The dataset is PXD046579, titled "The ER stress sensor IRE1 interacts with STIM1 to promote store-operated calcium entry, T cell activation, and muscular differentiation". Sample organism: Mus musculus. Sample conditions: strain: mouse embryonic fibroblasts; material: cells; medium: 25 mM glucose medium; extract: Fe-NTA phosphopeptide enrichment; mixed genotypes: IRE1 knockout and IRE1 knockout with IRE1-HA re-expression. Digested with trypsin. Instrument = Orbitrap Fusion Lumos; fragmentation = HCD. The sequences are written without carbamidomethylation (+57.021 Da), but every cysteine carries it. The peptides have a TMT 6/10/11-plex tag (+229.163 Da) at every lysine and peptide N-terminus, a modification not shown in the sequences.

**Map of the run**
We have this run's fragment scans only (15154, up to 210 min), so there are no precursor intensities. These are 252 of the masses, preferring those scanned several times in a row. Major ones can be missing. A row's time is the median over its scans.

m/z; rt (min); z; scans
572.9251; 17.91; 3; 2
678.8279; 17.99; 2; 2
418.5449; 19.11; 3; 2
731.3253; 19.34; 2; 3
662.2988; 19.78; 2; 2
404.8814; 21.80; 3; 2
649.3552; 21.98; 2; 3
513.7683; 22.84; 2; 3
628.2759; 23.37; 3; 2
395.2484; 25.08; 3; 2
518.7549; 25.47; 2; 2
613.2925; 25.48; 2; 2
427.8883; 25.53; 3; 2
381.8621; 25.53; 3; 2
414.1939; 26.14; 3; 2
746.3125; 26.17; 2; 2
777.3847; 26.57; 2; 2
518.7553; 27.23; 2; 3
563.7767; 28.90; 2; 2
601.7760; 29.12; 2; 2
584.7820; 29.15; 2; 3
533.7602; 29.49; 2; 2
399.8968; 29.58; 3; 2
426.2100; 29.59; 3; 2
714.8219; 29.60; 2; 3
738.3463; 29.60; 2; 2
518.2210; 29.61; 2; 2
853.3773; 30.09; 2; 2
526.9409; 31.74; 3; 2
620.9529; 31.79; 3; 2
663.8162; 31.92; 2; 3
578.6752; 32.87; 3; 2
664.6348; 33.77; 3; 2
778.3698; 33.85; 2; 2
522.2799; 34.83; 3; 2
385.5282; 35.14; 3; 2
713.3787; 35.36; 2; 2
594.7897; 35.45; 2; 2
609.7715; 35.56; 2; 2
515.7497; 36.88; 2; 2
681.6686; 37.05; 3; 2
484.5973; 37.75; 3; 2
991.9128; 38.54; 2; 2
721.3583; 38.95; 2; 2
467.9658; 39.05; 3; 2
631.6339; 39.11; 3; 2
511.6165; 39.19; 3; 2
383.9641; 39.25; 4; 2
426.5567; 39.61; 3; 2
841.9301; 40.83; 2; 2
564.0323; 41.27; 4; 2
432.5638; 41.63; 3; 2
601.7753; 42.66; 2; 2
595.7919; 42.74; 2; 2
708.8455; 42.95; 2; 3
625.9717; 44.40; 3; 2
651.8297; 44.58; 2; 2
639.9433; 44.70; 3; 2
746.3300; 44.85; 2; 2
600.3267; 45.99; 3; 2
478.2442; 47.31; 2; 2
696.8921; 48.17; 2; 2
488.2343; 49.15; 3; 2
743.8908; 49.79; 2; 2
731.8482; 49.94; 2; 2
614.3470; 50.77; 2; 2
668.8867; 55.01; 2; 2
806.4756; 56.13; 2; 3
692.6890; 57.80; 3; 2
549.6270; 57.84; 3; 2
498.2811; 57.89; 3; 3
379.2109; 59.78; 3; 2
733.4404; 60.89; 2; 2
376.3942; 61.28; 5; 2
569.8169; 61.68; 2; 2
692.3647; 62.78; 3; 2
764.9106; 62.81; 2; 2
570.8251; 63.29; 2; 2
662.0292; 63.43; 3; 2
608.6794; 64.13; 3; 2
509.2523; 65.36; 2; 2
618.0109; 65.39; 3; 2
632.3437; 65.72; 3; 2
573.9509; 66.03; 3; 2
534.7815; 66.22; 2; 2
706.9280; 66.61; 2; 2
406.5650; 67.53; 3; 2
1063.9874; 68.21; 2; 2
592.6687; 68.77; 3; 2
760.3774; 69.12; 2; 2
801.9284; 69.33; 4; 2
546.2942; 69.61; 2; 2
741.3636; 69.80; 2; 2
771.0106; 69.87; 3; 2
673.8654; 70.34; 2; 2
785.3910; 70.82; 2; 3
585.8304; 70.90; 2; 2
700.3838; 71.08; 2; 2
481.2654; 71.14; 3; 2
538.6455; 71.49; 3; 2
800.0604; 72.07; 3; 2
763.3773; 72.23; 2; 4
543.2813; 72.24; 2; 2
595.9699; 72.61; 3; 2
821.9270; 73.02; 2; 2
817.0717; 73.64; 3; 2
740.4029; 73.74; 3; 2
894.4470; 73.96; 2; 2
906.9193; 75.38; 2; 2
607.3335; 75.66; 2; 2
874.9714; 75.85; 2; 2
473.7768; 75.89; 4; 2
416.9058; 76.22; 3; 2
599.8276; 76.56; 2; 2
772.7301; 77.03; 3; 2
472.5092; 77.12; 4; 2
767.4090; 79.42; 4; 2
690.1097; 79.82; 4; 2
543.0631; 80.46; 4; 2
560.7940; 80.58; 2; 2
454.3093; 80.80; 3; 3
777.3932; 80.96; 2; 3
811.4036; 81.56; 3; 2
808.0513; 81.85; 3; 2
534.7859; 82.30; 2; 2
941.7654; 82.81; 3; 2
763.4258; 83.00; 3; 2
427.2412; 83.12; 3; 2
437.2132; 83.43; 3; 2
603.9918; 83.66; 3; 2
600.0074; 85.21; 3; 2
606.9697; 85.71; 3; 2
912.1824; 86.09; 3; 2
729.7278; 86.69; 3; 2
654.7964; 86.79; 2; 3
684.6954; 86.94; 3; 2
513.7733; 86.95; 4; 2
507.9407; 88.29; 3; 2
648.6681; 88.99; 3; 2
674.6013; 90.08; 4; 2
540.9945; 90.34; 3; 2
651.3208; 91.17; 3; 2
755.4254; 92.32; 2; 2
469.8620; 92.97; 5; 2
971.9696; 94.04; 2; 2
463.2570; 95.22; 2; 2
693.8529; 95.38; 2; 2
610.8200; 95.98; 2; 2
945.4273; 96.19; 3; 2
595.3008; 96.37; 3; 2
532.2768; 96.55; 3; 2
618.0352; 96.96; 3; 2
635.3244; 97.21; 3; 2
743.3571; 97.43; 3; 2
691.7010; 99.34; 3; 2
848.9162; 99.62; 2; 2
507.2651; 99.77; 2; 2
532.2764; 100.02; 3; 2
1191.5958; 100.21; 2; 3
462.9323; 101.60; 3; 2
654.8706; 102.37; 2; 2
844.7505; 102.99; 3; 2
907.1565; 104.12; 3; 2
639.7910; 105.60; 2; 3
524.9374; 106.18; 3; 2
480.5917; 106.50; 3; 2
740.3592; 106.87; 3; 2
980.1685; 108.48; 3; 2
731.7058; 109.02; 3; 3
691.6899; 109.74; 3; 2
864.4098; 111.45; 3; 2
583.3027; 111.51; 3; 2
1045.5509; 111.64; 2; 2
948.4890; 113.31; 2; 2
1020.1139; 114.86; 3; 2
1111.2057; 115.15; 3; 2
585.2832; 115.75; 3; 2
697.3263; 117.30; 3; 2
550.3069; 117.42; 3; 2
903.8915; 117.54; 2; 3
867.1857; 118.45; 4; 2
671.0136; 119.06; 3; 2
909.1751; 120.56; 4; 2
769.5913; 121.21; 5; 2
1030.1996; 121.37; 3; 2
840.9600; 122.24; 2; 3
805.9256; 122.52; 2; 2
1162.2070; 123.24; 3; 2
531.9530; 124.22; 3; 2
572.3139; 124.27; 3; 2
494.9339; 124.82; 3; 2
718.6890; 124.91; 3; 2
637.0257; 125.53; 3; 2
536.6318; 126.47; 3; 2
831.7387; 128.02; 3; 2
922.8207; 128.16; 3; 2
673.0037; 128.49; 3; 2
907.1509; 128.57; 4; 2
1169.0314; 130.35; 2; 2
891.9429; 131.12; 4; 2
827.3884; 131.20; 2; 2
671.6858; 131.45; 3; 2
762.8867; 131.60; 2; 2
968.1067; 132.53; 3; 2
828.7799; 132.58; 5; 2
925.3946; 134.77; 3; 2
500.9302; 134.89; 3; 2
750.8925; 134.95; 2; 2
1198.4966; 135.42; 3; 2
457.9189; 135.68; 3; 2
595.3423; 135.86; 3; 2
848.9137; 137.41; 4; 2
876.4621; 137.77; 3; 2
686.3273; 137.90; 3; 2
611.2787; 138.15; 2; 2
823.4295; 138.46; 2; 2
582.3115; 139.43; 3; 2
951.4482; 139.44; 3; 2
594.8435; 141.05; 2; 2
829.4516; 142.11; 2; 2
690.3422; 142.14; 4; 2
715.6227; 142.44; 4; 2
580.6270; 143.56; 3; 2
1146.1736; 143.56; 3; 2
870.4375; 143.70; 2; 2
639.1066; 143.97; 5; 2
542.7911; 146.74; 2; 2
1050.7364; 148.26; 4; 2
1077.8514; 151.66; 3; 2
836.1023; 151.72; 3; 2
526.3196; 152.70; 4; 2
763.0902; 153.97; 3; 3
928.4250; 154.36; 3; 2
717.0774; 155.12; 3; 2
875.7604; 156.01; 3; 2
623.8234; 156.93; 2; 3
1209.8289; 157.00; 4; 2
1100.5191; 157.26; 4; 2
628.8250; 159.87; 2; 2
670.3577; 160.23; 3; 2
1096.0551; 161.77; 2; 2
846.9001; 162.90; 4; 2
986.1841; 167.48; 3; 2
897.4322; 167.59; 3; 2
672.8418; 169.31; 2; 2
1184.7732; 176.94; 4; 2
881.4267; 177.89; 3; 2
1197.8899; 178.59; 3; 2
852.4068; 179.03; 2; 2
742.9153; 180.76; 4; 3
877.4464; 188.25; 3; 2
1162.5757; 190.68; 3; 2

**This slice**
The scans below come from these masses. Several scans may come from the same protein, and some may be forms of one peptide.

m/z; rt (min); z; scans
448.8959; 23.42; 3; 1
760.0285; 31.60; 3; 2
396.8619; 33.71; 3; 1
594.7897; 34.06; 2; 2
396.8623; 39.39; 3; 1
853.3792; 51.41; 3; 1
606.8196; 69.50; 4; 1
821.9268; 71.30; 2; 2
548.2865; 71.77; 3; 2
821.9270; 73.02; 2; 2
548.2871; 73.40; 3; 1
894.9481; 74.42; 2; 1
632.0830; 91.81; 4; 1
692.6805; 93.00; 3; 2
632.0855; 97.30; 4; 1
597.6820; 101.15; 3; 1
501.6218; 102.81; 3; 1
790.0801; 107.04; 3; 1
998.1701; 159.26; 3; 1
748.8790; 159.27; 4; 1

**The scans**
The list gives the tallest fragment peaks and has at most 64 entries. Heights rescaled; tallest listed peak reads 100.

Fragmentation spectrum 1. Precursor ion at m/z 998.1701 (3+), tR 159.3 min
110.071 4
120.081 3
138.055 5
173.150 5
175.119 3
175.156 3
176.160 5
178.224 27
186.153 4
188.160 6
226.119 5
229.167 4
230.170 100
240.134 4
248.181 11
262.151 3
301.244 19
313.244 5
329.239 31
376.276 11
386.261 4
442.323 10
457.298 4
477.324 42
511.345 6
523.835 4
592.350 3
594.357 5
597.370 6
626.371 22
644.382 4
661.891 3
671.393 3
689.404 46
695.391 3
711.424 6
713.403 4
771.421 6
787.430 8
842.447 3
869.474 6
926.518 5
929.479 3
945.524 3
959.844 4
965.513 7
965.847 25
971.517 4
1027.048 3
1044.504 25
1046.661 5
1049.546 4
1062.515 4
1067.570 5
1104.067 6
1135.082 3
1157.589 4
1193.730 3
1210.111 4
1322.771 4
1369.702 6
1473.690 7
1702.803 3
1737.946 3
Top candidate: VIS[Phospho]DSESDIGGSDVEFKPDTK
Conf.: tentative
Competing matches: VISDS[Phospho]ESDIGGSDVEFKPDTK - speculative
Fragment annotation (first sequence):
110.071 4 ?
120.081 3 Imm-F
138.055 5 ?
173.150 5 ?
175.119 3 ?
175.156 3 ?
176.160 5 ?
178.224 27 ?
186.153 4 ?
188.160 6 ?
226.119 5 ?
229.167 4 ?
230.170 100 intact tag
240.134 4 ?
248.181 11 ?
262.151 3 ?
301.244 19 a1
313.244 5 ?
329.239 31 b1
376.276 11 y1
386.261 4 ?
442.323 10 b2
457.298 4 ?
477.324 42 y2
511.345 6 b3-H3PO4
523.835 4 y5++
592.350 3 y3
594.357 5 ?
597.370 6 y6++
626.371 22 b4-H3PO4
644.382 4 ?
661.891 3 y7++
671.393 3 y4-H2O
689.404 46 y4
695.391 3 ?
711.424 6 y8++
713.403 4 b5-H3PO4
771.421 6 ?
787.430 8 ?
842.447 3 b6-H3PO4
869.474 6 y12++
926.518 5 ?
929.479 3 b7-H3PO4
945.524 3 ?
959.844 4 ?
965.513 7 precursor-H3PO4+++
965.847 25 ?
971.517 4 ?
1027.048 3 y15++
1044.504 25 b8-H3PO4
1046.661 5 y5
1049.546 4 ?
1062.515 4 ?
1067.570 5 ?
1104.067 6 ?
1135.082 3 y17++
1157.589 4 b9-H3PO4
1193.730 3 y6
1210.111 4 ?
1322.771 4 y7
1369.702 6 ?
1473.690 7 b13-H3PO4
1702.803 3 ?
1737.946 3 y12

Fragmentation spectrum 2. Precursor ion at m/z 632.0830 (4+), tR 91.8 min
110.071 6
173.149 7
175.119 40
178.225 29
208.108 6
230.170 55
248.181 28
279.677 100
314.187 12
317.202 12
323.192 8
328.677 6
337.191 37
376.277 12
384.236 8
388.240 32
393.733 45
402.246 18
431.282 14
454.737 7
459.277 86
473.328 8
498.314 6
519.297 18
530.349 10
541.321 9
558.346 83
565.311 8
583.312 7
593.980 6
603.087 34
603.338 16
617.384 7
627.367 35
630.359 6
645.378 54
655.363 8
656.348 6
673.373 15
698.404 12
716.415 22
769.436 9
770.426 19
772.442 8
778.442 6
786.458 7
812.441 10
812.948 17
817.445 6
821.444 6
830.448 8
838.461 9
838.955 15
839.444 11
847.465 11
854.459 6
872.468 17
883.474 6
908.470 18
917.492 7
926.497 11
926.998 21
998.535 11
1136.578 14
Top candidate: SAAVSASS[Phospho]PEAKDLN[Deamidated]GGLRR
Conf.: good
Fragment annotation:
110.071 6 ?
173.149 7 ?
175.119 40 y1
178.225 29 ?
208.108 6 ?
230.170 55 intact tag
248.181 28 ?
279.677 100 y5++
314.187 12 ?
317.202 12 b1
323.192 8 ?
328.677 6 y6-NH3++
337.191 37 y6++
376.277 12 ?
384.236 8 GGLR internal
388.240 32 b2
393.733 45 y7++
402.246 18 ?
431.282 14 a3
454.737 7 ?
459.277 86 b3
473.328 8 ?
498.314 6 ?
519.297 18 y12+++
530.349 10 a4
541.321 9 y5-NH3
558.346 83 b4
565.311 8 ?
583.312 7 ?
593.980 6 ?
603.087 34 ?
603.338 16 ?
617.384 7 a5
627.367 35 b5-H2O
630.359 6 ?
645.378 54 b5
655.363 8 ?
656.348 6 y6-NH3
673.373 15 y6
698.404 12 b6-H2O
716.415 22 b6
769.436 9 y7-NH3
770.426 19 PEAKD internal
772.442 8 ?
778.442 6 y12++
786.458 7 y7
812.441 10 ?
812.948 17 y13-H3PO4++
817.445 6 ?
821.444 6 b13-H3PO4++
830.448 8 ?
838.461 9 ?
838.955 15 ?
839.444 11 ?
847.465 11 ?
854.459 6 ?
872.468 17 b8-H3PO4
883.474 6 y8-H2O
908.470 18 ?
917.492 7 ?
926.497 11 ?
926.998 21 ?
998.535 11 ?
1136.578 14 ?

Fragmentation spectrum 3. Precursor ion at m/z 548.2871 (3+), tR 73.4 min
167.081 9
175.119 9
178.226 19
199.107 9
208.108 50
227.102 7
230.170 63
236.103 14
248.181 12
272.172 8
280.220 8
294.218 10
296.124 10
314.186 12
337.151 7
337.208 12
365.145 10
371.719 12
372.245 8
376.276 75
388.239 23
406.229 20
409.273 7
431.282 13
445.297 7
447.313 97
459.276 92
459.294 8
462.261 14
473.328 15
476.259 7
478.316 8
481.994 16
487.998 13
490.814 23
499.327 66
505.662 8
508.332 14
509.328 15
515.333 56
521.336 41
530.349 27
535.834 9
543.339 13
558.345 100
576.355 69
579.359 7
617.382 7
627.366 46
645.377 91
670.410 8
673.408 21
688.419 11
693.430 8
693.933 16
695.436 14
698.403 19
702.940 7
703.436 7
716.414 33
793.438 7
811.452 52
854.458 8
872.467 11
Compared with scan 2, the neutral mass is about 882.46 Da lighter. Recurring here: that scan's b2, b3, b4, b5 and b6. Moved by the same mass, divided by the ion's charge: that scan's y12++ to 337.208 (y4++ here).
Top candidate: SAAVSASS[Phospho]PEAK
Conf.: good
Competing matches: SAAVSAS[Phospho]SPEAK - speculative
Fragment annotation (first sequence):
167.081 9 ?
175.119 9 ?
178.226 19 ?
199.107 9 PE-CO internal
208.108 50 ?
227.102 7 PE internal
230.170 63 intact tag
236.103 14 ?
248.181 12 ?
272.172 8 ?
280.220 8 ?
294.218 10 ?
296.124 10 ?
314.186 12 ?
337.151 7 ?
337.208 12 y4++
365.145 10 ?
371.719 12 y5-H3PO4++
372.245 8 ?
376.276 75 y1
388.239 23 b2
406.229 20 ?
409.273 7 ?
431.282 13 a3
445.297 7 ?
447.313 97 y2
459.276 92 b3
459.294 8 ?
462.261 14 ?
473.328 15 ?
476.259 7 ?
478.316 8 ?
481.994 16 ?
487.998 13 ?
490.814 23 ?
499.327 66 ?
505.662 8 ?
508.332 14 ?
509.328 15 ?
515.333 56 ?
521.336 41 ?
530.349 27 a4
535.834 9 ?
543.339 13 ?
558.345 100 b4
576.355 69 y3
579.359 7 ?
617.382 7 a5
627.366 46 b5-H2O
645.377 91 b5
670.410 8 ?
673.408 21 y4
688.419 11 a6
693.430 8 ?
693.933 16 ?
695.436 14 ?
698.403 19 b6-H2O
702.940 7 ?
703.436 7 ?
716.414 33 b6
793.438 7 ?
811.452 52 ?
854.458 8 ?
872.467 11 b8-H3PO4

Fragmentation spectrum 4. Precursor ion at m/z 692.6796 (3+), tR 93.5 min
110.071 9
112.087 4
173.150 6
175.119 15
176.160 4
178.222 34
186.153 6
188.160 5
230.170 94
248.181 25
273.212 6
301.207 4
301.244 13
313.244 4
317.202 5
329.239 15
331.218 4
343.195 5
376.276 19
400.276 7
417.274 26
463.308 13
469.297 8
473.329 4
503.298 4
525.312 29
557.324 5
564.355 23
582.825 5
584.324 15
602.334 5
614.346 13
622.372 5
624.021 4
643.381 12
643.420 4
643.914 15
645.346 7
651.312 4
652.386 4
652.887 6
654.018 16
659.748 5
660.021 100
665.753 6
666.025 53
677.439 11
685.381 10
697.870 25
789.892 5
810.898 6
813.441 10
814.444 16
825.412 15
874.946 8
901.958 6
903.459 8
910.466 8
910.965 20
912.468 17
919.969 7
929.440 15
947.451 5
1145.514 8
Top candidate: VAS[Phospho]DTEDTDRITSK
Conf.: good
Competing matches: VASDT[Phospho]EDTDRITSK - speculative
Fragment annotation (first sequence):
110.071 9 ?
112.087 4 Imm-R-NH3
173.150 6 ?
175.119 15 ?
176.160 4 ?
178.222 34 ?
186.153 6 ?
188.160 5 ?
230.170 94 intact tag
248.181 25 ?
273.212 6 ?
301.207 4 ?
301.244 13 a1
313.244 4 ?
317.202 5 ?
329.239 15 b1
331.218 4 ?
343.195 5 ?
376.276 19 y1
400.276 7 b2
417.274 26 y5++
463.308 13 y2
469.297 8 b3-H3PO4
473.329 4 ?
503.298 4 ?
525.312 29 y7++
557.324 5 ?
564.355 23 y3
582.825 5 y8++
584.324 15 b4-H3PO4
602.334 5 ?
614.346 13 ?
622.372 5 ?
624.021 4 ?
643.381 12 ?
643.420 4 ?
643.914 15 ?
645.346 7 ?
651.312 4 b10-H3PO4++
652.386 4 ?
652.887 6 ?
654.018 16 ?
659.748 5 ?
660.021 100 precursor-H3PO4+++
665.753 6 ?
666.025 53 ?
677.439 11 y4
685.381 10 ?
697.870 25 y10++
789.892 5 y12-H3PO4++
810.898 6 ?
813.441 10 ?
814.444 16 ?
825.412 15 y13-H3PO4++
874.946 8 ?
901.958 6 ?
903.459 8 ?
910.466 8 ?
910.965 20 ?
912.468 17 ?
919.969 7 ?
929.440 15 b7-H3PO4
947.451 5 ?
1145.514 8 b9-H3PO4

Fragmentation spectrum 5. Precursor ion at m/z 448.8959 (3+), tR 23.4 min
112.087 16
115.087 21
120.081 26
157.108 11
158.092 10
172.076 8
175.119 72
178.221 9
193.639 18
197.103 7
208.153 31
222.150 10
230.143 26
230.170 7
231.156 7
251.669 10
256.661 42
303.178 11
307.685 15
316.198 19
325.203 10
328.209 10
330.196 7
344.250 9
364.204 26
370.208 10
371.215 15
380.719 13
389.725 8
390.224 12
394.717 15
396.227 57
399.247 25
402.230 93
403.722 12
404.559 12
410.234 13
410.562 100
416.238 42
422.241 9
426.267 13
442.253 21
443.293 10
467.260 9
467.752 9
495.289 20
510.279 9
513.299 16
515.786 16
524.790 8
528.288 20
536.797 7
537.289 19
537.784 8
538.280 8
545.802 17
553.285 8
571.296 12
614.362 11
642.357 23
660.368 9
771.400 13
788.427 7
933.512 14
Top candidate: RGS[Phospho]FEAGRR
Conf.: firm
Fragment annotation:
112.087 16 Imm-R-NH3
115.087 21 ?
120.081 26 Imm-F
157.108 11 y1-H2O
158.092 10 y1-NH3
172.076 8 ?
175.119 72 y1
178.221 9 ?
193.639 18 b1++
197.103 7 ?
208.153 31 ?
222.150 10 b2++
230.143 26 y4++
230.170 7 intact tag
231.156 7 ?
251.669 10 ?
256.661 42 b3-H3PO4++
303.178 11 ?
307.685 15 ?
316.198 19 ?
325.203 10 ?
328.209 10 ?
330.196 7 b4-H3PO4++
344.250 9 ?
364.204 26 ?
370.208 10 ?
371.215 15 y3-NH3
380.719 13 ?
389.725 8 ?
390.224 12 ?
394.717 15 b5-H3PO4++
396.227 57 ?
399.247 25 ?
402.230 93 ?
403.722 12 ?
404.559 12 ?
410.234 13 ?
410.562 100 ?
416.238 42 precursor-H3PO4+++
422.241 9 ?
426.267 13 b2-NH3
442.253 21 y4-NH3
443.293 10 b2
467.260 9 ?
467.752 9 ?
495.289 20 ?
510.279 9 ?
513.299 16 ?
515.786 16 ?
524.790 8 ?
528.288 20 ?
536.797 7 b8-H3PO4++
537.289 19 ?
537.784 8 ?
538.280 8 ?
545.802 17 ?
553.285 8 ?
571.296 12 y5-NH3
614.362 11 ?
642.357 23 ?
660.368 9 ?
771.400 13 ?
788.427 7 b5-H3PO4
933.512 14 ?

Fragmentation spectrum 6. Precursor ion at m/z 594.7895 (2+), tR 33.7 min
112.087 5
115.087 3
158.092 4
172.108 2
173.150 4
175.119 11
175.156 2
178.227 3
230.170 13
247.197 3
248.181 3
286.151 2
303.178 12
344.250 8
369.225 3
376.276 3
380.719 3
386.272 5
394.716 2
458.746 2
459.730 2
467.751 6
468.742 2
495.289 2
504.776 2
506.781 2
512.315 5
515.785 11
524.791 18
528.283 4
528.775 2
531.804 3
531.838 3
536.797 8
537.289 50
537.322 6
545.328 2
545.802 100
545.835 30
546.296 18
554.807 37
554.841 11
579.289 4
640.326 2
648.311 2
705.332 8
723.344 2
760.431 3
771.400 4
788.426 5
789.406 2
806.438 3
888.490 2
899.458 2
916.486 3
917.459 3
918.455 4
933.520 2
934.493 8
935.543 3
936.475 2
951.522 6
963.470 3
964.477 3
Top candidate: RGS[Phospho]FEAGR
Conf.: firm
Fragment annotation:
112.087 5 Imm-R-NH3
115.087 3 ?
158.092 4 y1-NH3
172.108 2 ?
173.150 4 ?
175.119 11 y1
175.156 2 ?
178.227 3 ?
230.170 13 intact tag
247.197 3 ?
248.181 3 ?
286.151 2 y3-NH3
303.178 12 y3
344.250 8 ?
369.225 3 ?
376.276 3 ?
380.719 3 ?
386.272 5 b1
394.716 2 b5-H3PO4++
458.746 2 b7-H3PO4++
459.730 2 ?
467.751 6 ?
468.742 2 ?
495.289 2 ?
504.776 2 ?
506.781 2 ?
512.315 5 b3-H3PO4
515.785 11 ?
524.791 18 ?
528.283 4 ?
528.775 2 ?
531.804 3 ?
531.838 3 ?
536.797 8 ?
537.289 50 ?
537.322 6 ?
545.328 2 ?
545.802 100 precursor-H3PO4++
545.835 30 ?
546.296 18 ?
554.807 37 ?
554.841 11 ?
579.289 4 y5
640.326 2 ?
648.311 2 y6-H3PO4
705.332 8 y7-H3PO4
723.344 2 ?
760.431 3 ?
771.400 4 ?
788.426 5 b5-H3PO4
789.406 2 ?
806.438 3 ?
888.490 2 ?
899.458 2 ?
916.486 3 b7-H3PO4
917.459 3 ?
918.455 4 ?
933.520 2 ?
934.493 8 ?
935.543 3 ?
936.475 2 ?
951.522 6 ?
963.470 3 ?
964.477 3 ?

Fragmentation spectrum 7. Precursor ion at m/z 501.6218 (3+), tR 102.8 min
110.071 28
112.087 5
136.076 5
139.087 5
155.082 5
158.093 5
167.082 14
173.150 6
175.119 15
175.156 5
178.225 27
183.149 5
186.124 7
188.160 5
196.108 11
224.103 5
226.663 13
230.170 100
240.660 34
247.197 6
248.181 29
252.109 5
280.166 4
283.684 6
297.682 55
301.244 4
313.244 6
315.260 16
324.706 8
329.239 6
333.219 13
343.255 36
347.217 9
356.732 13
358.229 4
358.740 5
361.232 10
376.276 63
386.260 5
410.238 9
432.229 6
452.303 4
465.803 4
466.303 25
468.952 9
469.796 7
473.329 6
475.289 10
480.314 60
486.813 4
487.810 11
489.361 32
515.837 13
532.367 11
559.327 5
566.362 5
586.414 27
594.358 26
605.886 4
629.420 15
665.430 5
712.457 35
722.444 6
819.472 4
Top candidate: IHNVGS[Phospho]PLK
Conf.: firm
Fragment annotation:
110.071 28 Imm-H
112.087 5 ?
136.076 5 ?
139.087 5 ?
155.082 5 ?
158.093 5 ?
167.082 14 ?
173.150 6 ?
175.119 15 ?
175.156 5 ?
178.225 27 ?
183.149 5 ?
186.124 7 ?
188.160 5 ?
196.108 11 ?
224.103 5 ?
226.663 13 ?
230.170 100 intact tag
240.660 34 b2++
247.197 6 ?
248.181 29 ?
252.109 5 HN internal
280.166 4 ?
283.684 6 ?
297.682 55 b3++
301.244 4 ?
313.244 6 ?
315.260 16 a1
324.706 8 ?
329.239 6 ?
333.219 13 ?
343.255 36 b1
347.217 9 b4++
356.732 13 y5-H3PO4++
358.229 4 ?
358.740 5 ?
361.232 10 ?
376.276 63 y1
386.260 5 ?
410.238 9 b6-H3PO4++
432.229 6 ?
452.303 4 ?
465.803 4 ?
466.303 25 ?
468.952 9 ?
469.796 7 ?
473.329 6 ?
475.289 10 ?
480.314 60 b2
486.813 4 ?
487.810 11 ?
489.361 32 y2
515.837 13 ?
532.367 11 ?
559.327 5 ?
566.362 5 a3
586.414 27 y3
594.358 26 b3
605.886 4 ?
629.420 15 ?
665.430 5 ?
712.457 35 y5-H3PO4
722.444 6 ?
819.472 4 b6-H3PO4

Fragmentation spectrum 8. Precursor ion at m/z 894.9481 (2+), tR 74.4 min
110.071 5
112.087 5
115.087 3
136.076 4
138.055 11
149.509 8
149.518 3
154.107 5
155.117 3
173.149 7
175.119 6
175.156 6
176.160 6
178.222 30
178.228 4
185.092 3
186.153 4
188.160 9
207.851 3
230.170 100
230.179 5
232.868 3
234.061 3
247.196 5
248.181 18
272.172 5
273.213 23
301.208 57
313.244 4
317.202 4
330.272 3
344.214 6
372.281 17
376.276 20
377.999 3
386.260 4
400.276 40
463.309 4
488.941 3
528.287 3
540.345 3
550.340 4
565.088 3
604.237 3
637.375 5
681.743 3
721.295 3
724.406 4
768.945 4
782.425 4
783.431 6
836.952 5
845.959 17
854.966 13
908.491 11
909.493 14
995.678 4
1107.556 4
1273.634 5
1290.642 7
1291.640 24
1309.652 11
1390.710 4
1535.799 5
Top candidate: AVPS[Phospho]ESPSSSSSK via the M+1 peak
Conf.: good
Fragment annotation:
110.071 5 ?
112.087 5 ?
115.087 3 ?
136.076 4 ?
138.055 11 ?
149.509 8 ?
149.518 3 ?
154.107 5 ?
155.117 3 ?
173.149 7 ?
175.119 6 ?
175.156 6 ?
176.160 6 ?
178.222 30 ?
178.228 4 ?
185.092 3 ?
186.153 4 ?
188.160 9 ?
207.851 3 ?
230.170 100 intact tag
230.179 5 ?
232.868 3 ?
234.061 3 ?
247.196 5 ?
248.181 18 ?
272.172 5 ?
273.213 23 a1
301.208 57 b1
313.244 4 ?
317.202 4 ?
330.272 3 ?
344.214 6 ?
372.281 17 a2
376.276 20 y1
377.999 3 ?
386.260 4 ?
400.276 40 b2
463.309 4 y2
488.941 3 ?
528.287 3 ?
540.345 3 ?
550.340 4 y3
565.088 3 ?
604.237 3 ?
637.375 5 y4
681.743 3 ?
721.295 3 ?
724.406 4 y5
768.945 4 ?
782.425 4 b6-H3PO4
783.431 6 b6-H3PO4 13C
836.952 5 ?
845.959 17 ?
854.966 13 ?
908.491 11 y7
909.493 14 y7 13C
995.678 4 ?
1107.556 4 ?
1273.634 5 ?
1290.642 7 y11-H3PO4
1291.640 24 y11-H3PO4 13C
1309.652 11 ?
1390.710 4 ?
1535.799 5 ?

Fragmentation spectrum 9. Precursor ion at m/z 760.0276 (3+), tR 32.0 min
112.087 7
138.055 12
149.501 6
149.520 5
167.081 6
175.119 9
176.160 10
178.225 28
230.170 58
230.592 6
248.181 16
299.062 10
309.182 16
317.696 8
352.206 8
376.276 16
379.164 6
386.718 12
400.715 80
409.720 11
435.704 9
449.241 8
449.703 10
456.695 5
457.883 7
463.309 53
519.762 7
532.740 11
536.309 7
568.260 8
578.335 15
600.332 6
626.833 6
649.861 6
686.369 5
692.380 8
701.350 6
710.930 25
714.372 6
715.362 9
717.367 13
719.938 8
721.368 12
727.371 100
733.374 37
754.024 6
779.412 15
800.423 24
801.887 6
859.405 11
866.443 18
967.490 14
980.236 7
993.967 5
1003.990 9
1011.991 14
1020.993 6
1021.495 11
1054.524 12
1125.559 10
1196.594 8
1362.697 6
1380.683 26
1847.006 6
Top candidate: SSGRNS[Phospho]PSAASTSSNDSK
Conf.: firm
Fragment annotation:
112.087 7 Imm-R-NH3
138.055 12 ?
149.501 6 ?
149.520 5 ?
167.081 6 ?
175.119 9 ?
176.160 10 ?
178.225 28 ?
230.170 58 intact tag
230.592 6 ?
248.181 16 ?
299.062 10 ?
309.182 16 b4++
317.696 8 ?
352.206 8 ?
376.276 16 y1
379.164 6 ?
386.718 12 ?
400.715 80 b6-H3PO4++
409.720 11 ?
435.704 9 ?
449.241 8 b7-H3PO4++
449.703 10 b6++
456.695 5 ?
457.883 7 ?
463.309 53 y2
519.762 7 ?
532.740 11 b8-H2O++
536.309 7 ?
568.260 8 b9-H2O++
578.335 15 y3
600.332 6 b4-NH3
626.833 6 ?
649.861 6 ?
686.369 5 ?
692.380 8 y4
701.350 6 b13-H3PO4++
710.930 25 ?
714.372 6 b5-NH3
715.362 9 ?
717.367 13 ?
719.938 8 ?
721.368 12 ?
727.371 100 precursor-H3PO4+++
733.374 37 ?
754.024 6 precursor-H2O+++
779.412 15 y5
800.423 24 b6-H3PO4
801.887 6 b15-H3PO4++
859.405 11 b16-H3PO4++
866.443 18 y6
967.490 14 y7
980.236 7 ?
993.967 5 ?
1003.990 9 ?
1011.991 14 ?
1020.993 6 ?
1021.495 11 ?
1054.524 12 y8
1125.559 10 y9
1196.594 8 y10
1362.697 6 ?
1380.683 26 y12
1847.006 6 ?

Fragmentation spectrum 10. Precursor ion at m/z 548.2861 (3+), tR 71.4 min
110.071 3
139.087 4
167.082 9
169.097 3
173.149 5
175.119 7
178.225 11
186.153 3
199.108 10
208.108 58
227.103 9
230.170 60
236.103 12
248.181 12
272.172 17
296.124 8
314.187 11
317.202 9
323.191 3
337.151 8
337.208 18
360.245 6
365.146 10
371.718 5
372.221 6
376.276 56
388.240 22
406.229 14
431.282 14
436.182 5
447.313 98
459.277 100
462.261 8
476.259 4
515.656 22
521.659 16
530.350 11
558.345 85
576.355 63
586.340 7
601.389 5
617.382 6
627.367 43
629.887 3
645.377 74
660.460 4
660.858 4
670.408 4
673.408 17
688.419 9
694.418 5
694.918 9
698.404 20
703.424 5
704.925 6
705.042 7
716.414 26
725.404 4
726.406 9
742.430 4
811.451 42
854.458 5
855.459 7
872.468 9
Same precursor as scan 3, but 2 min earlier. Recurring here: that scan's b4, b5, b6, y1, y2, y3, y4 and y4++.
Top candidate: SAAVSASS[Phospho]PEAK
Conf.: good
Fragment annotation:
110.071 3 ?
139.087 4 ?
167.082 9 ?
169.097 3 ?
173.149 5 ?
175.119 7 ?
178.225 11 ?
186.153 3 ?
199.108 10 PE-CO internal
208.108 58 ?
227.103 9 PE internal
230.170 60 intact tag
236.103 12 ?
248.181 12 ?
272.172 17 ?
296.124 8 ?
314.187 11 ?
317.202 9 b1
323.191 3 ?
337.151 8 ?
337.208 18 y4++
360.245 6 a2
365.146 10 ?
371.718 5 y5-H3PO4++
372.221 6 ?
376.276 56 y1
388.240 22 b2
406.229 14 ?
431.282 14 a3
436.182 5 ?
447.313 98 y2
459.277 100 b3
462.261 8 ?
476.259 4 ?
515.656 22 ?
521.659 16 ?
530.350 11 a4
558.345 85 b4
576.355 63 y3
586.340 7 ?
601.389 5 ?
617.382 6 a5
627.367 43 b5-H2O
629.887 3 ?
645.377 74 b5
660.460 4 ?
660.858 4 ?
670.408 4 ?
673.408 17 y4
688.419 9 a6
694.418 5 ?
694.918 9 ?
698.404 20 b6-H2O
703.424 5 ?
704.925 6 ?
705.042 7 ?
716.414 26 b6
725.404 4 ?
726.406 9 ?
742.430 4 y5-H3PO4
811.451 42 ?
854.458 5 ?
855.459 7 ?
872.468 9 b8-H3PO4

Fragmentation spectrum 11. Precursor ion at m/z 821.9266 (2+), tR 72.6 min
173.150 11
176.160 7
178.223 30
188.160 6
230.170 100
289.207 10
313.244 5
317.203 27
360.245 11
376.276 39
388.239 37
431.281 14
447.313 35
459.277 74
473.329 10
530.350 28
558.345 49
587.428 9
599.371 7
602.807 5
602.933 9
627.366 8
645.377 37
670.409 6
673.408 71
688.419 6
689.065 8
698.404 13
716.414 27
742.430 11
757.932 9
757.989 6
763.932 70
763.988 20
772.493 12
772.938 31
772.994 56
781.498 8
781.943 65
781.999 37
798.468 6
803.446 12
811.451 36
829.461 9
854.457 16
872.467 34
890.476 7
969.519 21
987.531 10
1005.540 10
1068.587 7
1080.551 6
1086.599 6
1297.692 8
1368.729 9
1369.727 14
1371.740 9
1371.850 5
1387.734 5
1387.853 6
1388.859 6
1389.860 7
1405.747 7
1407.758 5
Same neutral mass as scan 3, at another charge. Shared peaks include that scan's b2, b3, b4, b5, b6, y1, y2 and y4.
Top candidate: SAAVSASS[Phospho]PEAK
Conf.: firm
Fragment annotation:
173.150 11 ?
176.160 7 ?
178.223 30 ?
188.160 6 ?
230.170 100 intact tag
289.207 10 a1
313.244 5 ?
317.203 27 b1
360.245 11 a2
376.276 39 y1
388.239 37 b2
431.281 14 a3
447.313 35 y2
459.277 74 b3
473.329 10 ?
530.350 28 a4
558.345 49 b4
587.428 9 ?
599.371 7 ?
602.807 5 ?
602.933 9 ?
627.366 8 b5-H2O
645.377 37 b5
670.409 6 ?
673.408 71 y4
688.419 6 a6
689.065 8 ?
698.404 13 b6-H2O
716.414 27 b6
742.430 11 y5-H3PO4
757.932 9 ?
757.989 6 ?
763.932 70 ?
763.988 20 ?
772.493 12 ?
772.938 31 precursor-H3PO4++
772.994 56 ?
781.498 8 ?
781.943 65 ?
781.999 37 ?
798.468 6 ?
803.446 12 b7
811.451 36 ?
829.461 9 y6-H3PO4
854.457 16 ?
872.467 34 b8-H3PO4
890.476 7 ?
969.519 21 b9-H3PO4
987.531 10 y8-H3PO4
1005.540 10 ?
1068.587 7 ?
1080.551 6 ?
1086.599 6 y9-H3PO4
1297.692 8 ?
1368.729 9 ?
1369.727 14 ?
1371.740 9 ?
1371.850 5 ?
1387.734 5 ?
1387.853 6 ?
1388.859 6 ?
1389.860 7 ?
1405.747 7 ?
1407.758 5 ?

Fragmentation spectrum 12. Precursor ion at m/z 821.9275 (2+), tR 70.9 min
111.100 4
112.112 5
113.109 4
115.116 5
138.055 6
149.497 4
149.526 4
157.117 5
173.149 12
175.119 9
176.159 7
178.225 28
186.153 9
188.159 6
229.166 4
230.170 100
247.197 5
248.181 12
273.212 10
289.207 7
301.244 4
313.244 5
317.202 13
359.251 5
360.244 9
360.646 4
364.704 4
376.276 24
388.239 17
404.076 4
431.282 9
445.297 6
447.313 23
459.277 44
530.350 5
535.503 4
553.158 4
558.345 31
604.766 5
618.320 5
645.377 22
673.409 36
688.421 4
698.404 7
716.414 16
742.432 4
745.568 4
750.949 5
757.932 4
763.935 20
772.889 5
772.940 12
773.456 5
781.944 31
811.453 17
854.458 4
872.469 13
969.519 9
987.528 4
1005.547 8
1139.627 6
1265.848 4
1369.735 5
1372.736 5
Same neutral mass as scan 3, at another charge, but 2 min earlier. Recurring here: scan 3's b2, b3, b4, b5, b6, y1, y2 and y4.
Top candidate: SAAVSASS[Phospho]PEAK
Conf.: good
Competing matches: SAAVSAS[Phospho]SPEAK - speculative
Fragment annotation (first sequence):
111.100 4 ?
112.112 5 ?
113.109 4 ?
115.116 5 ?
138.055 6 ?
149.497 4 ?
149.526 4 ?
157.117 5 ?
173.149 12 ?
175.119 9 ?
176.159 7 ?
178.225 28 ?
186.153 9 ?
188.159 6 ?
229.166 4 ?
230.170 100 intact tag
247.197 5 ?
248.181 12 ?
273.212 10 ?
289.207 7 a1
301.244 4 ?
313.244 5 ?
317.202 13 b1
359.251 5 y1-NH3
360.244 9 a2
360.646 4 ?
364.704 4 ?
376.276 24 y1
388.239 17 b2
404.076 4 ?
431.282 9 a3
445.297 6 ?
447.313 23 y2
459.277 44 b3
530.350 5 a4
535.503 4 ?
553.158 4 ?
558.345 31 b4
604.766 5 ?
618.320 5 ?
645.377 22 b5
673.409 36 y4
688.421 4 a6
698.404 7 b6-H2O
716.414 16 b6
742.432 4 y5-H3PO4
745.568 4 ?
750.949 5 ?
757.932 4 ?
763.935 20 ?
772.889 5 ?
772.940 12 precursor-H3PO4++
773.456 5 ?
781.944 31 ?
811.453 17 ?
854.458 4 ?
872.469 13 b8-H3PO4
969.519 9 b9-H3PO4
987.528 4 y8-H3PO4
1005.547 8 ?
1139.627 6 ?
1265.848 4 ?
1369.735 5 ?
1372.736 5 ?

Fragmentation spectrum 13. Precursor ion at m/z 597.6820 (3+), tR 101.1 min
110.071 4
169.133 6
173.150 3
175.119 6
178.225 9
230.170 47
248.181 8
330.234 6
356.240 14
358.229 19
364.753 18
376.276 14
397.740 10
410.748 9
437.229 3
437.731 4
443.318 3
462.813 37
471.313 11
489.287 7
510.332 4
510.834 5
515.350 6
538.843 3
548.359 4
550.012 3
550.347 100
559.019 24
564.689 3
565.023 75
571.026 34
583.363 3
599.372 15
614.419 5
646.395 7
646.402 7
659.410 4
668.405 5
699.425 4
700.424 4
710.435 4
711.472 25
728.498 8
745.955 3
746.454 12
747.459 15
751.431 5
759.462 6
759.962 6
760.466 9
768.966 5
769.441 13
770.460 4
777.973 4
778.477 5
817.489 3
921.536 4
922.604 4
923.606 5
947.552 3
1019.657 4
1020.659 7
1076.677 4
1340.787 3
Top candidate: QIQTS[Phospho]PVPVRK
Conf.: firm
Fragment annotation:
110.071 4 ?
169.133 6 ?
173.150 3 ?
175.119 6 ?
178.225 9 ?
230.170 47 intact tag
248.181 8 ?
330.234 6 a1
356.240 14 y4-NH3++
358.229 19 b1
364.753 18 y4++
376.276 14 y1
397.740 10 ?
410.748 9 ?
437.229 3 ?
437.731 4 ?
443.318 3 a2
462.813 37 y6++
471.313 11 b2
489.287 7 ?
510.332 4 ?
510.834 5 ?
515.350 6 y2-NH3
538.843 3 ?
548.359 4 ?
550.012 3 ?
550.347 100 ?
559.019 24 ?
564.689 3 ?
565.023 75 precursor-H3PO4+++
571.026 34 ?
583.363 3 ?
599.372 15 b3
614.419 5 y3-NH3
646.395 7 ?
646.402 7 ?
659.410 4 ?
668.405 5 ?
699.425 4 ?
700.424 4 b4
710.435 4 ?
711.472 25 y4-NH3
728.498 8 y4
745.955 3 ?
746.454 12 ?
747.459 15 ?
751.431 5 ?
759.462 6 ?
759.962 6 ?
760.466 9 ?
768.966 5 ?
769.441 13 b5-H3PO4
770.460 4 ?
777.973 4 ?
778.477 5 ?
817.489 3 ?
921.536 4 ?
922.604 4 ?
923.606 5 ?
947.552 3 ?
1019.657 4 ?
1020.659 7 ?
1076.677 4 ?
1340.787 3 ?

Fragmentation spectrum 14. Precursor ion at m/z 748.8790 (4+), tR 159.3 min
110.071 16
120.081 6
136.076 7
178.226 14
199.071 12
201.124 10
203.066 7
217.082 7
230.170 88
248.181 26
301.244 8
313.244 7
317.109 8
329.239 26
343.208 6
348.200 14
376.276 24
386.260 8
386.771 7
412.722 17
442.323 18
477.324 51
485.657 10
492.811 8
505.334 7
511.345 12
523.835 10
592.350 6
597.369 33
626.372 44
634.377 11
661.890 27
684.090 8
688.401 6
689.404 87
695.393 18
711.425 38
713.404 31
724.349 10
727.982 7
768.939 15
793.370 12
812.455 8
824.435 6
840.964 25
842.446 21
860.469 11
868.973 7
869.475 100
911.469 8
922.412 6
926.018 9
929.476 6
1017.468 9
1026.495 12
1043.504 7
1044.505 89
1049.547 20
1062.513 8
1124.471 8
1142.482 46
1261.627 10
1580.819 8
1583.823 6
Top candidate: VIS[Phospho]DSESDIGGSDVEFKPDTK
Conf.: firm
Fragment annotation:
110.071 16 ?
120.081 6 Imm-F
136.076 7 ?
178.226 14 ?
199.071 12 SE-H2O internal
201.124 10 ?
203.066 7 DS internal
217.082 7 SE internal
230.170 88 intact tag
248.181 26 ?
301.244 8 a1
313.244 7 ?
317.109 8 GGSD internal
329.239 26 b1
343.208 6 ?
348.200 14 ?
376.276 24 y1
386.260 8 ?
386.771 7 ?
412.722 17 ?
442.323 18 b2
477.324 51 y2
485.657 10 ?
492.811 8 ?
505.334 7 FK internal
511.345 12 b3-H3PO4
523.835 10 y5++
592.350 6 y3
597.369 33 y6++
626.372 44 b4-H3PO4
634.377 11 EFK internal
661.890 27 y7++
684.090 8 ?
688.401 6 ?
689.404 87 y4
695.393 18 ?
711.425 38 y8++
713.404 31 b5-H3PO4
724.349 10 b4
727.982 7 ?
768.939 15 y9++
793.370 12 b5-H2O
812.455 8 y10++
824.435 6 ?
840.964 25 y11++
842.446 21 b6-H3PO4
860.469 11 y12-H2O++
868.973 7 ?
869.475 100 y12++
911.469 8 ?
922.412 6 b6-H2O
926.018 9 y13++
929.476 6 b7-H3PO4
1017.468 9 ?
1026.495 12 ?
1043.504 7 ?
1044.505 89 b8-H3PO4
1049.547 20 ?
1062.513 8 ?
1124.471 8 b8-H2O
1142.482 46 b8
1261.627 10 ?
1580.819 8 ?
1583.823 6 ?

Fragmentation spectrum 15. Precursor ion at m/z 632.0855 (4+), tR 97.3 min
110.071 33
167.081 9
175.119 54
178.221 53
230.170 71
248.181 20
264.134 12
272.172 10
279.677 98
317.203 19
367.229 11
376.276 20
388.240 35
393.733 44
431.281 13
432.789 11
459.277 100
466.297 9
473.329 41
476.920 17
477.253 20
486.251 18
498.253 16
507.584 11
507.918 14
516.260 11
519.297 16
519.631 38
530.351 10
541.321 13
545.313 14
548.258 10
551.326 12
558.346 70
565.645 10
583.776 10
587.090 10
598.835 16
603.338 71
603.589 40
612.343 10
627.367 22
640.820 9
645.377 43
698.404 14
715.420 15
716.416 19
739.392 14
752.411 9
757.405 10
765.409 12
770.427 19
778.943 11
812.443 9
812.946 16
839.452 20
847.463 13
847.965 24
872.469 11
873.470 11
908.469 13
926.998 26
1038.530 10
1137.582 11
The same precursor as scan 2, but 5 min later. A modification may sit on another residue here, which would move the fragments between the two sites. The peaks in common include that scan's b3, b4, b5, b6, y1, y5++, y7++ and y12+++.
Top candidate: SAAVSAS[Phospho]SPEAKDLN[Deamidated]GGLRR
Conf.: good
Fragment annotation:
110.071 33 ?
167.081 9 ?
175.119 54 y1
178.221 53 ?
230.170 71 intact tag
248.181 20 ?
264.134 12 ?
272.172 10 ?
279.677 98 y5++
317.203 19 b1
367.229 11 ?
376.276 20 ?
388.240 35 b2
393.733 44 y7++
431.281 13 a3
432.789 11 ?
459.277 100 b3
466.297 9 ?
473.329 41 ?
476.920 17 ?
477.253 20 ?
486.251 18 ?
498.253 16 ?
507.584 11 ?
507.918 14 ?
516.260 11 ?
519.297 16 y12+++
519.631 38 ?
530.351 10 a4
541.321 13 y5-NH3
545.313 14 ?
548.258 10 ?
551.326 12 ?
558.346 70 b4
565.645 10 ?
583.776 10 ?
587.090 10 ?
598.835 16 ?
603.338 71 ?
603.589 40 ?
612.343 10 ?
627.367 22 b5-H2O
640.820 9 ?
645.377 43 b5
698.404 14 b6-H2O
715.420 15 ?
716.416 19 b6
739.392 14 ?
752.411 9 ?
757.405 10 ?
765.409 12 ?
770.427 19 PEAKD internal
778.943 11 ?
812.443 9 ?
812.946 16 y13-H2O++
839.452 20 ?
847.463 13 ?
847.965 24 ?
872.469 11 b8-H3PO4
873.470 11 b8-H3PO4 13C
908.469 13 ?
926.998 26 ?
1038.530 10 ?
1137.582 11 ?

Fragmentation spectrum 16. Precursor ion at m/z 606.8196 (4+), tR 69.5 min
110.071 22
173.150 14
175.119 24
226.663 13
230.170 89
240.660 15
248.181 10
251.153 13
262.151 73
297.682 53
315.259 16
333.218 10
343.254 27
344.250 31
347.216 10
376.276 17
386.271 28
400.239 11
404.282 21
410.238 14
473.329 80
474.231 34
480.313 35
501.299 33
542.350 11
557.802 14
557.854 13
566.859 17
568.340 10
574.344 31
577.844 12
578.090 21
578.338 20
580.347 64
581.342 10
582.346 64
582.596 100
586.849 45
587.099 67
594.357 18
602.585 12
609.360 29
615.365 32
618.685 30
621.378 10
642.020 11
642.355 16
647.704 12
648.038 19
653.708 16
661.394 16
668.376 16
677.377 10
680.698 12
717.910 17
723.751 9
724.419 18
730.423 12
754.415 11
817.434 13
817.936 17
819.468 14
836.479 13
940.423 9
Relative to scan 7, the neutral mass is about 921.41 Da heavier. Recurring here: that scan's b1, b2, b2++, b3, b3++ and b4++.
Top candidate: IHNVGS[Phospho]PLKSQNHPDSR
Conf.: firm
Fragment annotation:
110.071 22 Imm-H
173.150 14 ?
175.119 24 y1
226.663 13 ?
230.170 89 intact tag
240.660 15 b2++
248.181 10 ?
251.153 13 ?
262.151 73 y2
297.682 53 b3++
315.259 16 a1
333.218 10 ?
343.254 27 b1
344.250 31 ?
347.216 10 b4++
376.276 17 ?
386.271 28 ?
400.239 11 ?
404.282 21 ?
410.238 14 b6-H3PO4++
473.329 80 ?
474.231 34 y4
480.313 35 b2
501.299 33 ?
542.350 11 ?
557.802 14 ?
557.854 13 ?
566.859 17 ?
568.340 10 ?
574.344 31 ?
577.844 12 ?
578.090 21 ?
578.338 20 ?
580.347 64 ?
581.342 10 ?
582.346 64 ?
582.596 100 ?
586.849 45 ?
587.099 67 ?
594.357 18 b3
602.585 12 ?
609.360 29 ?
615.365 32 ?
618.685 30 ?
621.378 10 ?
642.020 11 ?
642.355 16 ?
647.704 12 ?
648.038 19 ?
653.708 16 ?
661.394 16 ?
668.376 16 ?
677.377 10 ?
680.698 12 ?
717.910 17 ?
723.751 9 ?
724.419 18 ?
730.423 12 ?
754.415 11 y11++
817.434 13 y13-H3PO4++
817.936 17 y13-H3PO4++ 13C
819.468 14 b6-H3PO4
836.479 13 ?
940.423 9 y8

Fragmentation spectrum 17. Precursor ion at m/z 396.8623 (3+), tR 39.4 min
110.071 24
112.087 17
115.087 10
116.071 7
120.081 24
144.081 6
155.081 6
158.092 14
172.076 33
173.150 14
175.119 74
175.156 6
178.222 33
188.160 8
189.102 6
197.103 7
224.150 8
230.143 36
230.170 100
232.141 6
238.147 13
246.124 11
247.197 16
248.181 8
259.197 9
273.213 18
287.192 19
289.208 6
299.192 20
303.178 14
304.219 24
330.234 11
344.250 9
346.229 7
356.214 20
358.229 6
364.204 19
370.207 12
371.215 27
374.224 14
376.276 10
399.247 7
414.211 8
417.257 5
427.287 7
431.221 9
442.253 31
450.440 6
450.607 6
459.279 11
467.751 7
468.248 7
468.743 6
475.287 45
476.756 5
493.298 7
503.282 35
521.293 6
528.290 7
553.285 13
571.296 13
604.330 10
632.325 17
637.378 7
Against scan 5, this peptide measures about 156.10 Da lighter. Shared peaks include scan 5's y1 and y4++. Moved by the same mass: that scan's b2 to 287.192 (b1 here).
Top candidate: GS[Phospho]FEAGRR
Conf.: firm
Fragment annotation:
110.071 24 ?
112.087 17 Imm-R-NH3
115.087 10 ?
116.071 7 ?
120.081 24 Imm-F
144.081 6 ?
155.081 6 ?
158.092 14 y1-NH3
172.076 33 ?
173.150 14 ?
175.119 74 y1
175.156 6 ?
178.222 33 ?
188.160 8 ?
189.102 6 ?
197.103 7 ?
224.150 8 ?
230.143 36 y4++
230.170 100 intact tag
232.141 6 ?
238.147 13 ?
246.124 11 ?
247.197 16 ?
248.181 8 ?
259.197 9 a1
273.213 18 ?
287.192 19 b1
289.208 6 ?
299.192 20 ?
303.178 14 ?
304.219 24 ?
330.234 11 ?
344.250 9 ?
346.229 7 ?
356.214 20 b2-H3PO4
358.229 6 ?
364.204 19 precursor-H3PO4+++
370.207 12 ?
371.215 27 y3-NH3
374.224 14 ?
376.276 10 ?
399.247 7 ?
414.211 8 EAGR internal
417.257 5 ?
427.287 7 ?
431.221 9 ?
442.253 31 y4-NH3
450.440 6 ?
450.607 6 ?
459.279 11 y4
467.751 7 ?
468.248 7 ?
468.743 6 ?
475.287 45 ?
476.756 5 ?
493.298 7 ?
503.282 35 b3-H3PO4
521.293 6 ?
528.290 7 ?
553.285 13 ?
571.296 13 y5-NH3
604.330 10 ?
632.325 17 b4-H3PO4
637.378 7 ?

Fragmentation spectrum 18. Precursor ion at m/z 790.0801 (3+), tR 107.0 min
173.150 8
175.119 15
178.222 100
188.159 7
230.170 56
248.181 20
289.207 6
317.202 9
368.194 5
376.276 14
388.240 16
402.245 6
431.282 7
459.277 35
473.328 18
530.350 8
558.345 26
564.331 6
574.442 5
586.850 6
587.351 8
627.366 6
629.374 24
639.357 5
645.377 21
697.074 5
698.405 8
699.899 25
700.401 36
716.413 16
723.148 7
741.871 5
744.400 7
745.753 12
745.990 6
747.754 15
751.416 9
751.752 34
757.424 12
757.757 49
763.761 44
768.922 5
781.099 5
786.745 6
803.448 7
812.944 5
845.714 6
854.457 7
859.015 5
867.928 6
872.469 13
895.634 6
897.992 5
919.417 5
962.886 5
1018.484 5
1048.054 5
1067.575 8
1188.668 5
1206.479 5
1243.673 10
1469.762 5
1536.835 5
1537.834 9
Relative to scan 12, this peptide measures about 725.38 Da heavier. The peaks in common include that scan's b1, b2, b3, b4, b5 and b6.
Top candidate: SAAVSASS[Phospho]PEAKDLNGGLR
Conf.: good
Fragment annotation:
173.150 8 ?
175.119 15 y1
178.222 100 ?
188.159 7 ?
230.170 56 intact tag
248.181 20 ?
289.207 6 a1
317.202 9 b1
368.194 5 ?
376.276 14 ?
388.240 16 b2
402.245 6 y4
431.282 7 a3
459.277 35 b3
473.328 18 ?
530.350 8 a4
558.345 26 b4
564.331 6 ?
574.442 5 ?
586.850 6 y9++
587.351 8 y9++ 13C
627.366 6 b5-H2O
629.374 24 y6
639.357 5 ?
645.377 21 b5
697.074 5 ?
698.405 8 b6-H2O
699.899 25 y11++
700.401 36 y11++ 13C
716.413 16 b6
723.148 7 ?
741.871 5 ?
744.400 7 y7
745.753 12 ?
745.990 6 ?
747.754 15 ?
751.416 9 ?
751.752 34 ?
757.424 12 precursor-H3PO4+++
757.757 49 ?
763.761 44 ?
768.922 5 ?
781.099 5 ?
786.745 6 ?
803.448 7 b7
812.944 5 ?
845.714 6 ?
854.457 7 ?
859.015 5 ?
867.928 6 ?
872.469 13 b8-H3PO4
895.634 6 ?
897.992 5 ?
919.417 5 ?
962.886 5 ?
1018.484 5 ?
1048.054 5 ?
1067.575 8 ?
1188.668 5 ?
1206.479 5 ?
1243.673 10 ?
1469.762 5 ?
1536.835 5 ?
1537.834 9 ?

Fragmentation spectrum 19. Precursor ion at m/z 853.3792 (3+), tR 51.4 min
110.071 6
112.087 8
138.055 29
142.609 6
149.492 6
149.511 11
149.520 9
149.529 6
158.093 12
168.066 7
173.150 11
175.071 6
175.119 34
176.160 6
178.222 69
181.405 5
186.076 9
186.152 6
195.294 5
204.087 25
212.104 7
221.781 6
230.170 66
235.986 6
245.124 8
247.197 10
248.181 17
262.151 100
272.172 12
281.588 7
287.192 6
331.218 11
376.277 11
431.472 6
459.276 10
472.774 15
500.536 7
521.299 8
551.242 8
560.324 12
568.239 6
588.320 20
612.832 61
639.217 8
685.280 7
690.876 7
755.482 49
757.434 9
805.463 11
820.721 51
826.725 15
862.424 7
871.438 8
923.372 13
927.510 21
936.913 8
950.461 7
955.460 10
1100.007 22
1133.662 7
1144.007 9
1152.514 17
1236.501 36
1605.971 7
Top candidate: TQEISRPNS[Phospho]PSEGEGESSDSR
Conf.: firm
Fragment annotation:
110.071 6 ?
112.087 8 Imm-R-NH3
138.055 29 ?
142.609 6 ?
149.492 6 ?
149.511 11 ?
149.520 9 ?
149.529 6 ?
158.093 12 y1-NH3
168.066 7 ?
173.150 11 ?
175.071 6 SS internal
175.119 34 y1
176.160 6 ?
178.222 69 ?
181.405 5 ?
186.076 9 ?
186.152 6 ?
195.294 5 ?
204.087 25 ?
212.104 7 PN internal
221.781 6 ?
230.170 66 intact tag
235.986 6 ?
245.124 8 y2-NH3
247.197 10 ?
248.181 17 ?
262.151 100 y2
272.172 12 ?
281.588 7 ?
287.192 6 ?
331.218 11 b1
376.277 11 ?
431.472 6 ?
459.276 10 b2
472.774 15 b6++
500.536 7 ?
521.299 8 b7++
551.242 8 y5
560.324 12 a3
568.239 6 ?
588.320 20 b3
612.832 61 b9-H3PO4++
639.217 8 ?
685.280 7 ?
690.876 7 ?
755.482 49 ?
757.434 9 ?
805.463 11 ?
820.721 51 precursor-H3PO4+++
826.725 15 ?
862.424 7 b14-H3PO4++
871.438 8 ?
923.372 13 y9
927.510 21 b6-NH3
936.913 8 y18-H3PO4++
950.461 7 ?
955.460 10 b16-H3PO4++
1100.007 22 b19-H3PO4++
1133.662 7 ?
1144.007 9 ?
1152.514 17 ?
1236.501 36 y12
1605.971 7 ?

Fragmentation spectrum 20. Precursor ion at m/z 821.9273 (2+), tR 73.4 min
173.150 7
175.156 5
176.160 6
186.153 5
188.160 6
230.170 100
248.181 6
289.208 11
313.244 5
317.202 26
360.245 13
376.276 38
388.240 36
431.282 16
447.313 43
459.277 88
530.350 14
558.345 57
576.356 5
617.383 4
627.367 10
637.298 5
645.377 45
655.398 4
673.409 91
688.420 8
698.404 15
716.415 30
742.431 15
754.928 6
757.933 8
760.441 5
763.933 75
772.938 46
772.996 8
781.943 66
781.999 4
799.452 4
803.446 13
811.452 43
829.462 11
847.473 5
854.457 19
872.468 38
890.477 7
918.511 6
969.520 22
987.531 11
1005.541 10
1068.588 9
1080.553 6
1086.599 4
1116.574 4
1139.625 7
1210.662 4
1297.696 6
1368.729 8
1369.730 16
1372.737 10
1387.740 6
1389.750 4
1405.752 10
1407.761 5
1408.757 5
Same precursor as scan 12, but 2 min later. Recurring here: scan 12's b2, b3, b4, b5, b6, y1, y2 and y4.
Top candidate: SAAVSASS[Phospho]PEAK
Conf.: firm
Fragment annotation:
173.150 7 ?
175.156 5 ?
176.160 6 ?
186.153 5 ?
188.160 6 ?
230.170 100 intact tag
248.181 6 ?
289.208 11 a1
313.244 5 ?
317.202 26 b1
360.245 13 a2
376.276 38 y1
388.240 36 b2
431.282 16 a3
447.313 43 y2
459.277 88 b3
530.350 14 a4
558.345 57 b4
576.356 5 y3
617.383 4 a5
627.367 10 b5-H2O
637.298 5 ?
645.377 45 b5
655.398 4 y4-H2O
673.409 91 y4
688.420 8 a6
698.404 15 b6-H2O
716.415 30 b6
742.431 15 y5-H3PO4
754.928 6 ?
757.933 8 ?
760.441 5 ?
763.933 75 ?
772.938 46 precursor-H3PO4++
772.996 8 ?
781.943 66 ?
781.999 4 ?
799.452 4 ?
803.446 13 b7
811.452 43 ?
829.462 11 y6-H3PO4
847.473 5 ?
854.457 19 ?
872.468 38 b8-H3PO4
890.477 7 ?
918.511 6 ?
969.520 22 b9-H3PO4
987.531 11 y8-H3PO4
1005.541 10 ?
1068.588 9 ?
1080.553 6 ?
1086.599 4 y9-H3PO4
1116.574 4 ?
1139.625 7 ?
1210.662 4 ?
1297.696 6 ?
1368.729 8 ?
1369.730 16 ?
1372.737 10 ?
1387.740 6 ?
1389.750 4 ?
1405.752 10 ?
1407.761 5 ?
1408.757 5 ?

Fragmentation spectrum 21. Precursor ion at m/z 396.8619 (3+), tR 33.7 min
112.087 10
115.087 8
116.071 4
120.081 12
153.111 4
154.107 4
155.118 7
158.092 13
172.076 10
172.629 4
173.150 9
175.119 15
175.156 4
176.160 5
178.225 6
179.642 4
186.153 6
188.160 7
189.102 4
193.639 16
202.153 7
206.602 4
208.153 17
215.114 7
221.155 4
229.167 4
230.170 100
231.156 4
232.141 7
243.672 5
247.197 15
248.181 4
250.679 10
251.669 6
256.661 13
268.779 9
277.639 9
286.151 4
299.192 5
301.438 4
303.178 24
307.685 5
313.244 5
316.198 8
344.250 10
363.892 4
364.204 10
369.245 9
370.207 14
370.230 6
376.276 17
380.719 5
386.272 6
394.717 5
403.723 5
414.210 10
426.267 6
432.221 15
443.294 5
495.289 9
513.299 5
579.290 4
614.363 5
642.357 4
The same neutral mass as scan 6, at another charge and at about the same time. Recurring here: scan 6's b1, y1, y3 and y5.
Top candidate: RGS[Phospho]FEAGR
Conf.: firm
Fragment annotation:
112.087 10 Imm-R-NH3
115.087 8 ?
116.071 4 ?
120.081 12 Imm-F
153.111 4 ?
154.107 4 ?
155.118 7 ?
158.092 13 y1-NH3
172.076 10 ?
172.629 4 ?
173.150 9 ?
175.119 15 y1
175.156 4 ?
176.160 5 ?
178.225 6 ?
179.642 4 ?
186.153 6 ?
188.160 7 ?
189.102 4 ?
193.639 16 b1++
202.153 7 ?
206.602 4 ?
208.153 17 ?
215.114 7 y2-NH3
221.155 4 ?
229.167 4 ?
230.170 100 intact tag
231.156 4 ?
232.141 7 y2
243.672 5 ?
247.197 15 ?
248.181 4 ?
250.679 10 ?
251.669 6 ?
256.661 13 b3-H3PO4++
268.779 9 ?
277.639 9 ?
286.151 4 y3-NH3
299.192 5 ?
301.438 4 ?
303.178 24 y3
307.685 5 ?
313.244 5 ?
316.198 8 ?
344.250 10 ?
363.892 4 ?
364.204 10 precursor-H3PO4+++
369.245 9 ?
370.207 14 ?
370.230 6 ?
376.276 17 ?
380.719 5 ?
386.272 6 b1
394.717 5 b5-H3PO4++
403.723 5 ?
414.210 10 y4-H2O
426.267 6 b2-NH3
432.221 15 y4
443.294 5 b2
495.289 9 ?
513.299 5 ?
579.290 4 y5
614.363 5 ?
642.357 4 ?

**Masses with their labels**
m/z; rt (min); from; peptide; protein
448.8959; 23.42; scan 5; RGS[Phospho]FEAGRR; Arln
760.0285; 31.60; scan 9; SSGRNS[Phospho]PSAASTSSNDSK; Rere
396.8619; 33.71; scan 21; RGS[Phospho]FEAGR; Arln
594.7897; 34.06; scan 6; RGS[Phospho]FEAGR; Arln
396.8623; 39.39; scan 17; GS[Phospho]FEAGRR; Arln
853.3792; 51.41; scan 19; TQEISRPNS[Phospho]PSEGEGESSDSR; Rere
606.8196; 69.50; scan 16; IHNVGS[Phospho]PLKSQNHPDSR; Msh6
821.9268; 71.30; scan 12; SAAVSASS[Phospho]PEAK (site uncertain); Msh6
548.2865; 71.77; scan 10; SAAVSASS[Phospho]PEAK; Msh6
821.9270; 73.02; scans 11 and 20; SAAVSASS[Phospho]PEAK; Msh6
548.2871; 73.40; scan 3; SAAVSASS[Phospho]PEAK (site uncertain); Msh6
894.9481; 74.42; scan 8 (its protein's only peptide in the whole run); AVPS[Phospho]ESPSSSSSK via the M+1 peak; Gtf2e2 (rests on one peptide)
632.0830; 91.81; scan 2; SAAVSASS[Phospho]PEAKDLN[Deamidated]GGLRR; Msh6
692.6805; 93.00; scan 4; VAS[Phospho]DTEDTDRITSK (site uncertain); Rere
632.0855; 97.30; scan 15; SAAVSAS[Phospho]SPEAKDLN[Deamidated]GGLRR; Msh6
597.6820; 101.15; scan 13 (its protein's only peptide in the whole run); QIQTS[Phospho]PVPVRK; Lats2 (rests on one peptide)
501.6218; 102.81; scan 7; IHNVGS[Phospho]PLK; Msh6
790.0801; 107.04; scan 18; SAAVSASS[Phospho]PEAKDLNGGLR; Msh6
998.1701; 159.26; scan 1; VIS[Phospho]DSESDIGGSDVEFKPDTK (site uncertain); Msh6
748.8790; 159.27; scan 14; VIS[Phospho]DSESDIGGSDVEFKPDTK; Msh6

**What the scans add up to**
- Scans 1, 2, 3, 7, 10, 11, 12, 14, 15, 16, 18 and 20: 6 peptides of DNA mismatch repair protein Msh6 (Msh6, P54276). These scans cover residues 56-75, 250-270 and 822-838 of its 1358 residues.
- Scans 4, 9 and 19: 3 peptides of Arginine-glutamic acid dipeptide repeats protein (Rere, Q80TZ9). These scans cover residues 608-625, 654-667 and 671-691 of its 1558 residues.
- Scans 5, 6, 17 and 21: 3 peptides of Sarcoplasmic/endoplasmic reticulum calcium ATPase regulator ARLN (Arln, Q99M08). These scans cover residues 17-25 of its 65 residues.